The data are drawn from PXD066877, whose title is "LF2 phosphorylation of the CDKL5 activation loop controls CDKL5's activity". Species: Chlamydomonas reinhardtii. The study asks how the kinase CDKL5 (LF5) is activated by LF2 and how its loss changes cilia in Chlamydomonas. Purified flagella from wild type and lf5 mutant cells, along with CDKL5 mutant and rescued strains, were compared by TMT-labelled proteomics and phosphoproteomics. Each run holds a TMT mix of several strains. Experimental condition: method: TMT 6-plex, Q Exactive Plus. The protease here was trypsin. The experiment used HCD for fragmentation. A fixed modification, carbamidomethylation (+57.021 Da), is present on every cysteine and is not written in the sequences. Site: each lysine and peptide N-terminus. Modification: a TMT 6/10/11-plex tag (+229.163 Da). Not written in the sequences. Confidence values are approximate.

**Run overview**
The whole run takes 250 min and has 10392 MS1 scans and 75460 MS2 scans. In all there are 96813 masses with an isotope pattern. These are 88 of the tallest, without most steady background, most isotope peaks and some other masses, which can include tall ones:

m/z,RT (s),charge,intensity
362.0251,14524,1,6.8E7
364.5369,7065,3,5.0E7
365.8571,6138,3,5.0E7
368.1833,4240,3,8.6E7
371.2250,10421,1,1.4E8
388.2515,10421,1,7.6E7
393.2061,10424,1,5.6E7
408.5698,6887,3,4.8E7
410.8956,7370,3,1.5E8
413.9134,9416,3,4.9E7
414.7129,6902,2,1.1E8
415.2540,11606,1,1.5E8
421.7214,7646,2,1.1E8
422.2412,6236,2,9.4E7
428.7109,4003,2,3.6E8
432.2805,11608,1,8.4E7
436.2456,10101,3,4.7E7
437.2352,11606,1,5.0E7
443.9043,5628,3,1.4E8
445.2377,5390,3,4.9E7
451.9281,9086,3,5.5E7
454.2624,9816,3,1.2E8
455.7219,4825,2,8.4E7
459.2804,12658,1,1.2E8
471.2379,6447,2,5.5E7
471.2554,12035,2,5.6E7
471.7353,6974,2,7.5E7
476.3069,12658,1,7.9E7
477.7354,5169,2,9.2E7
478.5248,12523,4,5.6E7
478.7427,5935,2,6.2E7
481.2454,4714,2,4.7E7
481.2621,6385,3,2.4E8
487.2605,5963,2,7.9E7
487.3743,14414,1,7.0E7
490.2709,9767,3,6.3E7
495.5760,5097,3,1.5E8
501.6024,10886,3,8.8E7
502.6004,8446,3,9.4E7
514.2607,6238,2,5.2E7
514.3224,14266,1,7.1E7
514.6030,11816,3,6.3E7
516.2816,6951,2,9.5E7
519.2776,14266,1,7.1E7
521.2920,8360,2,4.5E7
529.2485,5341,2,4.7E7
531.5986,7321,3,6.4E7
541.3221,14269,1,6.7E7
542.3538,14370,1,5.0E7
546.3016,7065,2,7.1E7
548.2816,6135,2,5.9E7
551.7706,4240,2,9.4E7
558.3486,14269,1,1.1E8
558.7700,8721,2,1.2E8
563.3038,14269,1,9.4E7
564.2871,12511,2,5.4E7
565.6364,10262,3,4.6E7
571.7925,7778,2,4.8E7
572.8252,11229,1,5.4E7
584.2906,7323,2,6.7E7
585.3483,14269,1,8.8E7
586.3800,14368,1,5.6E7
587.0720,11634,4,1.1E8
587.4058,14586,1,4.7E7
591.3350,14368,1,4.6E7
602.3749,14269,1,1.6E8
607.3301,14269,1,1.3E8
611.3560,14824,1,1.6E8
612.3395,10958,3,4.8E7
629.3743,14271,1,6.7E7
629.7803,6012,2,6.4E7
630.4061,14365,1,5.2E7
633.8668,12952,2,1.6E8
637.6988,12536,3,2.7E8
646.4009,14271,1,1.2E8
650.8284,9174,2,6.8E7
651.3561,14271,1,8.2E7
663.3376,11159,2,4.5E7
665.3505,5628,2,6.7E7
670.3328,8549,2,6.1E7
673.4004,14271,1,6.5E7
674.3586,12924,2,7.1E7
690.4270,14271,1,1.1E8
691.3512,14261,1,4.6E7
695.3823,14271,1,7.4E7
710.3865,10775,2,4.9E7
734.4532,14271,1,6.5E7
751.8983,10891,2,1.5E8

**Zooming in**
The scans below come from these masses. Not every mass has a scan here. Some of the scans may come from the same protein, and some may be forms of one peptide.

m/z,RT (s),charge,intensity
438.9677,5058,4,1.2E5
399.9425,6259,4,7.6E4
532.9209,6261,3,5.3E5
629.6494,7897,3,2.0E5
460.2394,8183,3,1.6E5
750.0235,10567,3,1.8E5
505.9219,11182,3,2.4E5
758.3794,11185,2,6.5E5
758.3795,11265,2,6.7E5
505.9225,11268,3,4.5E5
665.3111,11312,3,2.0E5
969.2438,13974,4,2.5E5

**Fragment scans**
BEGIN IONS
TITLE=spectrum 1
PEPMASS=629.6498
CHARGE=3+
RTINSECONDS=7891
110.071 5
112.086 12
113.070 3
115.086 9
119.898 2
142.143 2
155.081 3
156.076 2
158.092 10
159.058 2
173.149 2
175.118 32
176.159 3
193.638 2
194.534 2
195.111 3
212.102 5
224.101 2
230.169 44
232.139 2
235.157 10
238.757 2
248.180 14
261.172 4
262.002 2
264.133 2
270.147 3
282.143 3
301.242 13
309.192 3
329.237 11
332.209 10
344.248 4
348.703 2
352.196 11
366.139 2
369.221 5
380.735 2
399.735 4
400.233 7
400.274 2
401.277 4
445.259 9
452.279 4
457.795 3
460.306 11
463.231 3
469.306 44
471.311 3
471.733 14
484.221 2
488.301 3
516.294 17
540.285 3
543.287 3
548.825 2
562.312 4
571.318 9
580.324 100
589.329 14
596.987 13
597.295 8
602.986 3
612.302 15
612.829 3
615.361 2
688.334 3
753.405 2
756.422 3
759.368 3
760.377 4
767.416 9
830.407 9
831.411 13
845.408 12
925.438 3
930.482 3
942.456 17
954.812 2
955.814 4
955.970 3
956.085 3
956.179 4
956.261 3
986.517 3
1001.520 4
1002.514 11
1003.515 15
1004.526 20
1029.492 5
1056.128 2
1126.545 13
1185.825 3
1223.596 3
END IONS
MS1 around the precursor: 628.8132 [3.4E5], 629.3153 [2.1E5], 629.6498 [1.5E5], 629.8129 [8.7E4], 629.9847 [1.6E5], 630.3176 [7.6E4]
Suggested sequence: RT[Phospho]PPPSPGGTSSSPPR
Probability correct: 99%
Protein: Cyclic nucleotide-binding domain-containing protein (CHLRE_09g401950v5, A0A2K3DCR2)
Fragment assignments:
112.086: immonium R-NH3
155.081: internal PG
158.092: y1-NH3
175.118: y1
193.638: b1 2+
195.111: internal PP
212.102: internal PGG
230.169: tag ion
235.157: b2-H3PO4 2+
264.133: internal PPS-H2O
282.143: internal PPS
332.209: b4-H3PO4 2+
352.196: y3-NH3
369.221: y3
380.735: b5-H3PO4 2+
469.306: b2-H3PO4
471.733: y10 2+
543.287: y5
580.324: b10-H3PO4 2+
596.987: prec-H3PO4 3+
612.302: y13 2+
845.408: y9
925.438: y10-NH3
942.456: y10
1029.492: y11
1126.545: y12
1223.596: y13

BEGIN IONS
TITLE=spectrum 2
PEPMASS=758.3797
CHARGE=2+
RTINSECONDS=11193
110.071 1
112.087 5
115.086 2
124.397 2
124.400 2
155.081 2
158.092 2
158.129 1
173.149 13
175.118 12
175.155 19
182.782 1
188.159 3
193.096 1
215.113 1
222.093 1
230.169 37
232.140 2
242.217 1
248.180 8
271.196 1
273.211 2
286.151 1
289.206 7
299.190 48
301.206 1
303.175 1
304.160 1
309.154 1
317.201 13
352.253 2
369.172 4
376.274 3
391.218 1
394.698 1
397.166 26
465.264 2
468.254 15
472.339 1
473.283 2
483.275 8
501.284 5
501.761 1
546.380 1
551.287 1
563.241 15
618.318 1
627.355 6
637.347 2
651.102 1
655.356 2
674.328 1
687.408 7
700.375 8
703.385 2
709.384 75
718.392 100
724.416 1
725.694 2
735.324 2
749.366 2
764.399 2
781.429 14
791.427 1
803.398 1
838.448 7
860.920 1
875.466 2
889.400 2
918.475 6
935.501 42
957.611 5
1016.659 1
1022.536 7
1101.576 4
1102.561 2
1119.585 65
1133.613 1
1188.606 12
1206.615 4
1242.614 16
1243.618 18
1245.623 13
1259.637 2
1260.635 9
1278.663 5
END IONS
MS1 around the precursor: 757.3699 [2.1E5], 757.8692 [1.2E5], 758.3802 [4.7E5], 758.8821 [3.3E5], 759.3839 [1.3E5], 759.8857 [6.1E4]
Suggested sequence: S[Phospho]PSPGPGPGGLAGR
Probability correct: 99%
Protein: Uncharacterized protein (CHLRE_03g206700v5, A0A2K3DZ22)
Fragment assignments:
112.087: immonium R-NH3
155.081: internal PG
158.092: y1-NH3
175.118: y1
215.113: y2-NH3
230.169: tag ion
232.140: y2
286.151: y3-NH3
303.175: y3
309.154: internal PGPG
369.172: a1
391.218: y9 2+
397.166: b1
468.254: y11 2+
473.283: y5
483.275: b3-H3PO4
551.287: y13-H2O 2+
563.241: b3-H2O
627.355: y7
637.347: b5-H3PO4
709.384: prec-H3PO4 2+
735.324: b5
749.366: prec-H2O 2+
764.399: y9-NH3
781.429: y9
791.427: b7-H3PO4
838.448: y10
889.400: b7
918.475: y11-NH3
935.501: y11
1022.536: y12
1101.576: y13-H2O
1102.561: y13-NH3
1119.585: y13

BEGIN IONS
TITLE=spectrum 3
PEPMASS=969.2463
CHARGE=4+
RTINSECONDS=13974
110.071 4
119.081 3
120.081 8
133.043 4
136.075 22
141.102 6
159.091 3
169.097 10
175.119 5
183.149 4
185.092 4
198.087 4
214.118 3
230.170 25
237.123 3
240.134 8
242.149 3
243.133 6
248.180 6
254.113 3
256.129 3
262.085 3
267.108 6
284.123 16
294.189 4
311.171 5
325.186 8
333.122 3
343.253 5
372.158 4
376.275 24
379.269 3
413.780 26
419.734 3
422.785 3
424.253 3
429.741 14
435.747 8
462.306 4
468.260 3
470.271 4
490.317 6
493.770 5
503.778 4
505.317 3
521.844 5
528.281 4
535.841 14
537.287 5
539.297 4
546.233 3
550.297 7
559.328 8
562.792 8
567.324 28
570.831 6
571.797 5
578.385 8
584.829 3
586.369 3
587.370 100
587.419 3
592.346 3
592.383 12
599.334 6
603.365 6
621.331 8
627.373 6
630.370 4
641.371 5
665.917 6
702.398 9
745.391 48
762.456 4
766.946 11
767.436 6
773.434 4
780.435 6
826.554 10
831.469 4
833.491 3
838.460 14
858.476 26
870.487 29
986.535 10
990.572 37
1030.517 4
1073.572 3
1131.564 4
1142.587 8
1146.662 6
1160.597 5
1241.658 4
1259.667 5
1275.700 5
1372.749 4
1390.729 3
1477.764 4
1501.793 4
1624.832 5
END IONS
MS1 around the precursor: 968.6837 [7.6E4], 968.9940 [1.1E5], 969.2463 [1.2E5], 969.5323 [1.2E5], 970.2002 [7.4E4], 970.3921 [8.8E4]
Suggested sequence: unidentified

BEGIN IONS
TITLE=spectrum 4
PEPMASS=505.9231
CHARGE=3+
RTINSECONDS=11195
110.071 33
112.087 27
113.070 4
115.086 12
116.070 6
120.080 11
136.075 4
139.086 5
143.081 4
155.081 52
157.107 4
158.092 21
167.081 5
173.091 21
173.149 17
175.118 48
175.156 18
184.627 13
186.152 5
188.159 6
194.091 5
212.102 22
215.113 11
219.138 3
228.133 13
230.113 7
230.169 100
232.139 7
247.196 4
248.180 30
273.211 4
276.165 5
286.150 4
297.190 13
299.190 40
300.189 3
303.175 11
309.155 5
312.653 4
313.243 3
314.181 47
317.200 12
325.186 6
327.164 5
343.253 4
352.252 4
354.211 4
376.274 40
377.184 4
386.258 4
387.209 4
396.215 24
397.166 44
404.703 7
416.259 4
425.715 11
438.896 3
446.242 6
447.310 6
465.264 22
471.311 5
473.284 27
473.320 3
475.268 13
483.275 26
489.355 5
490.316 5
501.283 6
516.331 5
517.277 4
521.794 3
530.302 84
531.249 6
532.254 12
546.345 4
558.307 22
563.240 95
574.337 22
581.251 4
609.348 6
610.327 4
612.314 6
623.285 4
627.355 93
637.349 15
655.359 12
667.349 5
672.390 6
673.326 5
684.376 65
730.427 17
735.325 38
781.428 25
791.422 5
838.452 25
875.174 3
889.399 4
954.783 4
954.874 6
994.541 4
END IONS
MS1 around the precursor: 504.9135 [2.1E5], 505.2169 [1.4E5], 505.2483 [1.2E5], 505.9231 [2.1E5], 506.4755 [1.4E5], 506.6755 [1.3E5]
The same neutral mass as scan 2, at another charge and at about the same time. The peaks in common include scan 2's b7, y1, y2, y3, y5, y7, y9 and y10.
Suggested sequence: S[Phospho]PSPGPGPGGLAGR
Probability correct: 95%
Protein: Uncharacterized protein (CHLRE_03g206700v5, A0A2K3DZ22)
Fragment assignments:
112.087: immonium R-NH3
155.081: internal PG
157.107: y1-H2O
158.092: y1-NH3
175.118: y1
212.102: internal GPG
215.113: y2-NH3
228.133: internal GGL
230.169: tag ion
232.139: y2
286.150: y3-NH3
303.175: y3
309.155: internal PGPG
314.181: y7 2+
325.186: internal PGGL
397.166: b1
416.259: y4
473.284: y5
483.275: b3-H3PO4
530.302: y6
563.240: b3-H2O
581.251: b3
610.327: y7-NH3
627.355: y7
637.349: b5-H3PO4
667.349: y8-NH3
684.376: y8
735.325: b5
781.428: y9
791.422: b7-H3PO4
838.452: y10
889.399: b7

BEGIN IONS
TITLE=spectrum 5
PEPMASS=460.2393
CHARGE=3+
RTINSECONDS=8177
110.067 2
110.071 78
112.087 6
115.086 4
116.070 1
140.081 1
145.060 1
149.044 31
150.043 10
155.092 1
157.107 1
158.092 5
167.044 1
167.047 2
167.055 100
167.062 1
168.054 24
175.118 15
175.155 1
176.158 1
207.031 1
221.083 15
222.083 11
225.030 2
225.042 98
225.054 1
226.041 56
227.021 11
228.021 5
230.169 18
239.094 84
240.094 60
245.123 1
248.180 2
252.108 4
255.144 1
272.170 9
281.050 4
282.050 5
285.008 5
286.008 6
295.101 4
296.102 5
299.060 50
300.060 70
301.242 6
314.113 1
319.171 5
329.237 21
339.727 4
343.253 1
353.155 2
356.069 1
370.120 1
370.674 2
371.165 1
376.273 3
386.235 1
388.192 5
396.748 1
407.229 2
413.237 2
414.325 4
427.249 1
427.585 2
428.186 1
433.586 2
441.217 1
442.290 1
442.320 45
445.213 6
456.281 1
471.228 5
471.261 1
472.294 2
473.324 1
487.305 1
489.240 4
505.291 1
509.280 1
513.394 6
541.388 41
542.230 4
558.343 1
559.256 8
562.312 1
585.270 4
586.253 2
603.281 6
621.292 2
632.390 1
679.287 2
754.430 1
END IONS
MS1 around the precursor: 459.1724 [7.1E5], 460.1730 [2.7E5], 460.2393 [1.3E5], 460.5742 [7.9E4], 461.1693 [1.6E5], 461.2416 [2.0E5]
Suggested sequence: VLVHNTS[Phospho]GSR
Probability correct: 70%
Alternatives: VLVHNT[Phospho]SGSR (10%)
Protein: Uncharacterized protein (CHLRE_03g206700v5, A0A2K3DZ22), if the peptide is right
Fragment assignments for the first candidate:
110.071: immonium H
112.087: immonium R-NH3
157.107: y1-H2O
158.092: y1-NH3
175.118: y1
230.169: tag ion
245.123: y2-NH3
301.242: a1
319.171: y3
329.237: b1
339.727: b4 2+
353.155: internal HNT
370.674: y7-H3PO4 2+
388.192: y4-H3PO4
396.748: b5 2+
414.325: a2
442.320: b2
489.240: y5-H3PO4
513.394: a3
541.388: b3
603.281: y6-H3PO4

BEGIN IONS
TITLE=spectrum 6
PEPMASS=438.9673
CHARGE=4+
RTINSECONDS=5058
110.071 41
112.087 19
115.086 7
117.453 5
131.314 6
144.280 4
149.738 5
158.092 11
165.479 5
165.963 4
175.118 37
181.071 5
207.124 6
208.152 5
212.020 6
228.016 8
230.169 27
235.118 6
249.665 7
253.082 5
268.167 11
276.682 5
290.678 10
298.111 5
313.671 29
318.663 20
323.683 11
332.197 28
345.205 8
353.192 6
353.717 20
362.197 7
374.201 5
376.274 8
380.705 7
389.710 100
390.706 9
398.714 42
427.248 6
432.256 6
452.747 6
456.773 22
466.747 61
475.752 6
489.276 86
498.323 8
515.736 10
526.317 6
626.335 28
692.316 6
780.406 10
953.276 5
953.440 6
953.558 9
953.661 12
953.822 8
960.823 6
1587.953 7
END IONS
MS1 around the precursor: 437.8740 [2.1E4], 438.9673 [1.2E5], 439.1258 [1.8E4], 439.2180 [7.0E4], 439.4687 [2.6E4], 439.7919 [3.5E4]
Suggested sequence: RGHT[Phospho]DPGPHGSGIR
Probability correct: 99%
Protein: Uncharacterized protein (CHLRE_03g206700v5, A0A2K3DZ22)
Fragment assignments:
110.071: immonium H
112.087: immonium R-NH3
158.092: y1-NH3
175.118: y1
207.124: internal PH-CO
230.169: tag ion
235.118: internal PH
290.678: b3 2+
313.671: y6 2+
332.197: b4-H3PO4 2+
353.192: y7-H2O 2+
362.197: y7 2+
389.710: b5-H3PO4 2+
390.706: y8 2+
432.256: y4
466.747: b7-H3PO4 2+
489.276: y5
515.736: b7 2+
626.335: y6
780.406: y8

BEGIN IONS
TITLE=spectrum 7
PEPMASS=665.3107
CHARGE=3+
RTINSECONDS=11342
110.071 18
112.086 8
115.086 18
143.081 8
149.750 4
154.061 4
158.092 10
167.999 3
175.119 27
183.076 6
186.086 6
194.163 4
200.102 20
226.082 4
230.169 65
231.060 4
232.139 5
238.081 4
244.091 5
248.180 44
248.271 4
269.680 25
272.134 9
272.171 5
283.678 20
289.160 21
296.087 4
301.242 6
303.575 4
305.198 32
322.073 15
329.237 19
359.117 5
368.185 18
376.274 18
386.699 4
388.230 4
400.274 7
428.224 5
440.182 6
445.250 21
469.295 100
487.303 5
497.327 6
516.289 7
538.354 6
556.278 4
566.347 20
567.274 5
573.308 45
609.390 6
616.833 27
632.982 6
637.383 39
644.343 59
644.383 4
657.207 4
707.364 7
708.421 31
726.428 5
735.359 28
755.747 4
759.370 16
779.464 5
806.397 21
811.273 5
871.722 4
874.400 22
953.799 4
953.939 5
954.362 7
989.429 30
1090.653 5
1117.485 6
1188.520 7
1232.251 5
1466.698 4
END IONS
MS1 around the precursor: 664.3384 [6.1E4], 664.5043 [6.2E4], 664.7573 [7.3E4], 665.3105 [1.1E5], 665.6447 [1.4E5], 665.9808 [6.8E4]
Suggested sequence: VAS[Phospho]PAAAQDDDAGAGVGGR
Probability correct: 99%
Protein: Uncharacterized protein (CHLRE_03g206700v5, A0A2K3DZ22)
Fragment assignments:
112.086: immonium R-NH3
115.086: internal AA-CO
143.081: internal AA
158.092: y1-NH3
175.119: y1
186.086: internal GAG
200.102: internal AQ
230.169: tag ion
231.060: internal DD
232.139: y2
244.091: internal QD
272.134: y3-NH3
289.160: y3
301.242: a1
329.237: b1
359.117: internal QDD
388.230: y4
400.274: b2
428.224: y5-NH3
445.250: y5
469.295: b3-H3PO4
516.289: y6
556.278: y7-NH3
566.347: b4-H3PO4
567.274: b3
573.308: y7
637.383: b5-H3PO4
644.343: y8
707.364: a5
708.421: b6-H3PO4
735.359: b5
759.370: y9
779.464: b7-H3PO4
806.397: b6
874.400: y10
989.429: y11
1117.485: y12
1188.520: y13

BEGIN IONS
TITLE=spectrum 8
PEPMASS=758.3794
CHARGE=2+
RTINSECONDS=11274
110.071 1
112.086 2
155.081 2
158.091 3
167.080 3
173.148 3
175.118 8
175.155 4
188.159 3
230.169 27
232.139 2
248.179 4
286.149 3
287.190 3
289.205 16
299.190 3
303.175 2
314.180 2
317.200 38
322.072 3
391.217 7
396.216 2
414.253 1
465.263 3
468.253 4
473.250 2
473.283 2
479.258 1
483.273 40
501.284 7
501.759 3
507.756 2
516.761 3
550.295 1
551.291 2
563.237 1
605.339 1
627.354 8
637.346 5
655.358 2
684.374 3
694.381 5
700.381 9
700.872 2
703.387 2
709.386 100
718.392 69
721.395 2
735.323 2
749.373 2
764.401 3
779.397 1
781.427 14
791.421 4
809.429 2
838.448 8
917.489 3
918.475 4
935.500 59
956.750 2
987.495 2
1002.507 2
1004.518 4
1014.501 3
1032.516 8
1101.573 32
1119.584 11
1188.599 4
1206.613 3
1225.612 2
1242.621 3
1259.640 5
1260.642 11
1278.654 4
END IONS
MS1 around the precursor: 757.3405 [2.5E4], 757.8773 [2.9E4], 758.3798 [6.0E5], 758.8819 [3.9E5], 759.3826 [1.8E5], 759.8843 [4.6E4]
The same precursor as scan 2. A modification may sit on another residue here, which would move the fragments between the two sites. The peaks in common include that scan's y3, y5, y7, y9, y9 2+, y10, y11 and y11 2+.
Suggested sequence: SPS[Phospho]PGPGPGGLAGR
Probability correct: 99%
Protein: Uncharacterized protein (CHLRE_03g206700v5, A0A2K3DZ22)
Fragment assignments:
112.086: immonium R-NH3
155.081: internal PG
158.091: y1-NH3
175.118: y1
230.169: tag ion
232.139: y2
286.149: y3-NH3
289.205: a1
303.175: y3
314.180: y7 2+
317.200: b1
391.217: y9 2+
414.253: b2
468.253: y11 2+
473.283: y5
479.258: internal PGPGGL
483.273: b3-H3PO4
551.291: y13-H3PO4 2+
563.237: b3-H2O
627.354: y7
637.346: b5-H3PO4
684.374: y8
709.386: prec-H3PO4 2+
735.323: b5
749.373: prec-H2O 2+
764.401: y9-NH3
781.427: y9
791.421: b7-H3PO4
838.448: y10
918.475: y11-NH3
935.500: y11
1002.507: b10-H3PO4
1004.518: y12-H3PO4
1101.573: y13-H3PO4

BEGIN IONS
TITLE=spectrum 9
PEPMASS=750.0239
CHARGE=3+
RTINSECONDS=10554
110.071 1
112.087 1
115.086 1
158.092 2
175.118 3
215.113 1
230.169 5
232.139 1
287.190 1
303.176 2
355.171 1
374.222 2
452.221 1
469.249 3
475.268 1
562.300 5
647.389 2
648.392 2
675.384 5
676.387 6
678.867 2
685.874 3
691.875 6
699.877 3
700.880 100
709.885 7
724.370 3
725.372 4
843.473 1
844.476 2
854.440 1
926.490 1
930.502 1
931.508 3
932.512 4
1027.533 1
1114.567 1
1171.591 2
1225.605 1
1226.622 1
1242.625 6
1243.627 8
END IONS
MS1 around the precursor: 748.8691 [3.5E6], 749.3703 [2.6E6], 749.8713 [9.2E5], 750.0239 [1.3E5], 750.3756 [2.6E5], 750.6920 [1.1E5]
Suggested sequence: LQSASNAAAAGSTHS[Phospho]GAGAGPR
Probability correct: 25%
Alternatives: LQSASNAAAAGS[Phospho]THSGAGAGPR (15%); LQSASNAAAAGST[Phospho]HSGAGAGPR (10%); FDLGSLSQPADT[Phospho]SSTGSLR (5%)
Protein: Cyclic nucleotide-binding domain-containing protein (CHLRE_09g401950v5, A0A2K3DCR2), if the peptide is right
Fragment assignments for the first candidate:
110.071: immonium H
112.087: immonium R-NH3
158.092: y1-NH3
175.118: y1
230.169: tag ion

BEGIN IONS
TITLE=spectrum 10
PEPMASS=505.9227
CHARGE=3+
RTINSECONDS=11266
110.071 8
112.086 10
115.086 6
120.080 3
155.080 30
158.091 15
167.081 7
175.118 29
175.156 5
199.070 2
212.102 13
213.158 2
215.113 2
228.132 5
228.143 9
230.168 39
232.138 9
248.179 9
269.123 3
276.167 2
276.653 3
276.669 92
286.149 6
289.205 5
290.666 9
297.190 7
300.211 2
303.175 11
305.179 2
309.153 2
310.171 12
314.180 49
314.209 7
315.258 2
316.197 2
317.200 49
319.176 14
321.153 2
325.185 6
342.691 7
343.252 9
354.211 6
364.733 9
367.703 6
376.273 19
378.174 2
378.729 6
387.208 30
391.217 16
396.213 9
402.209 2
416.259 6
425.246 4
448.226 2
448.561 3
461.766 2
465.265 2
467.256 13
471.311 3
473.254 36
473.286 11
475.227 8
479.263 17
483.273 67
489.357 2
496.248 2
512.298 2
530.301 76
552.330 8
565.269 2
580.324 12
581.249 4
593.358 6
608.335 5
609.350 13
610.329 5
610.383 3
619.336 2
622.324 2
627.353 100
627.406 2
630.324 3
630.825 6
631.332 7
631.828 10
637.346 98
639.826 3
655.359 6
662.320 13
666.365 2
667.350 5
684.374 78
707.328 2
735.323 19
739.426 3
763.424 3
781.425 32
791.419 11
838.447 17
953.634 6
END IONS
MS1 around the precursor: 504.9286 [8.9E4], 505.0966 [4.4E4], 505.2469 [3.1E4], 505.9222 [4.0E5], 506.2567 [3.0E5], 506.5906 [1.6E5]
Same precursor as scan 4. A modification may sit on another residue here, which would move the fragments between the two sites. Recurring here: that scan's y3, y4, y6, y7, y7 2+, y8, y9 and y10.
Suggested sequence: SPS[Phospho]PGPGPGGLAGR
Probability correct: 98%
Protein: Uncharacterized protein (CHLRE_03g206700v5, A0A2K3DZ22)
Fragment assignments:
112.086: immonium R-NH3
155.080: internal PG
158.091: y1-NH3
175.118: y1
212.102: internal GPG
215.113: y2-NH3
228.132: internal GGL
230.168: tag ion
232.138: y2
269.123: internal GPGG
286.149: y3-NH3
289.205: a1
303.175: y3
309.153: internal PGPG
314.180: y7 2+
317.200: b1
325.185: internal PGGL
342.691: y8 2+
391.217: y9 2+
416.259: y4
483.273: b3-H3PO4
530.301: y6
580.324: b4-H3PO4
581.249: b3
610.329: y7-NH3
627.353: y7
637.346: b5-H3PO4
667.350: y8-NH3
684.374: y8
707.328: a5
735.323: b5
781.425: y9
791.419: b7-H3PO4
838.447: y10

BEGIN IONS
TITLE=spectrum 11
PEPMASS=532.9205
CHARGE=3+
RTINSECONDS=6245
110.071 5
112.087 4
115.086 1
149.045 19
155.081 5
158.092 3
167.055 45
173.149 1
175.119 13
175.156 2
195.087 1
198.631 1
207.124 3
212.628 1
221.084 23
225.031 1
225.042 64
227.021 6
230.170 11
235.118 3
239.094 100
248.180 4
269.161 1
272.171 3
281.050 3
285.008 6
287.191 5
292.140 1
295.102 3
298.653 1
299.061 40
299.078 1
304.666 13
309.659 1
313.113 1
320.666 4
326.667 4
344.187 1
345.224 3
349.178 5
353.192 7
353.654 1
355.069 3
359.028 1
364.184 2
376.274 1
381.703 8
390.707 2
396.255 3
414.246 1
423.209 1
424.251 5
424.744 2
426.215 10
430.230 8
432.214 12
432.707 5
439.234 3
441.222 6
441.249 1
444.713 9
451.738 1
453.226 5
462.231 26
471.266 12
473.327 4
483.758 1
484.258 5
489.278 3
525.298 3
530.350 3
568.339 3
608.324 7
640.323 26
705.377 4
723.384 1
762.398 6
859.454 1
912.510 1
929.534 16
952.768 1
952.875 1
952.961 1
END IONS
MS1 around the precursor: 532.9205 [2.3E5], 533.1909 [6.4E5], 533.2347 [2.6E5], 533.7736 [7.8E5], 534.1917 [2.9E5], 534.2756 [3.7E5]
Suggested sequence: GHTDPGPHGS[Phospho]GIR
Probability correct: 99%
Protein: Uncharacterized protein (CHLRE_03g206700v5, A0A2K3DZ22)
Fragment assignments:
110.071: immonium H
112.087: immonium R-NH3
158.092: y1-NH3
175.119: y1
212.628: b2 2+
230.170: tag ion
287.191: b1
292.140: internal GPH
304.666: y6-H3PO4 2+
320.666: b4 2+
345.224: y3
353.192: y7-H3PO4 2+
353.654: y6 2+
381.703: y8-H3PO4 2+
396.255: a2
414.246: y4-H3PO4
424.251: b2
430.230: y9-H3PO4 2+
471.266: y5-H3PO4
525.298: b3
608.324: y6-H3PO4
640.323: b4
705.377: y7-H3PO4
762.398: y8-H3PO4
859.454: y9-H3PO4

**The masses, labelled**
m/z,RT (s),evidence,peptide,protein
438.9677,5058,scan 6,RGHT[Phospho]DPGPHGSGIR,Uncharacterized protein (A0A2K3DZ22)
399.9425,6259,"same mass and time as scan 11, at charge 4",GHTDPGPHGS[Phospho]GIR,Uncharacterized protein (A0A2K3DZ22)
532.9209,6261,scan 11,GHTDPGPHGS[Phospho]GIR,Uncharacterized protein (A0A2K3DZ22)
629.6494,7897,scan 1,RT[Phospho]PPPSPGGTSSSPPR,Cyclic nucleotide-binding domain-containing protein (A0A2K3DCR2)
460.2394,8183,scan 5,VLVHNTS[Phospho]GSR (uncertain),"Uncharacterized protein (A0A2K3DZ22), if the peptide is right"
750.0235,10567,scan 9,LQSASNAAAAGSTHS[Phospho]GAGAGPR (only a guess),"Cyclic nucleotide-binding domain-containing protein (A0A2K3DCR2), if the peptide is right"
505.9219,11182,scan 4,S[Phospho]PSPGPGPGGLAGR,Uncharacterized protein (A0A2K3DZ22)
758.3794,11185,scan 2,S[Phospho]PSPGPGPGGLAGR,Uncharacterized protein (A0A2K3DZ22)
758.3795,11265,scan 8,SPS[Phospho]PGPGPGGLAGR,Uncharacterized protein (A0A2K3DZ22)
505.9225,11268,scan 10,SPS[Phospho]PGPGPGGLAGR,Uncharacterized protein (A0A2K3DZ22)
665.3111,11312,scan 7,VAS[Phospho]PAAAQDDDAGAGVGGR,Uncharacterized protein (A0A2K3DZ22)
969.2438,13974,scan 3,unassigned,-

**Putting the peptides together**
- Scans 2, 4, 6, 7, 8, 10 and 11: 4 peptides of Uncharacterized protein (CHLRE_03g206700v5, A0A2K3DZ22). These scans cover residues 791-804, 996-1009 and 1552-1570 of its 1713 residues. Scan 5 may belong here too.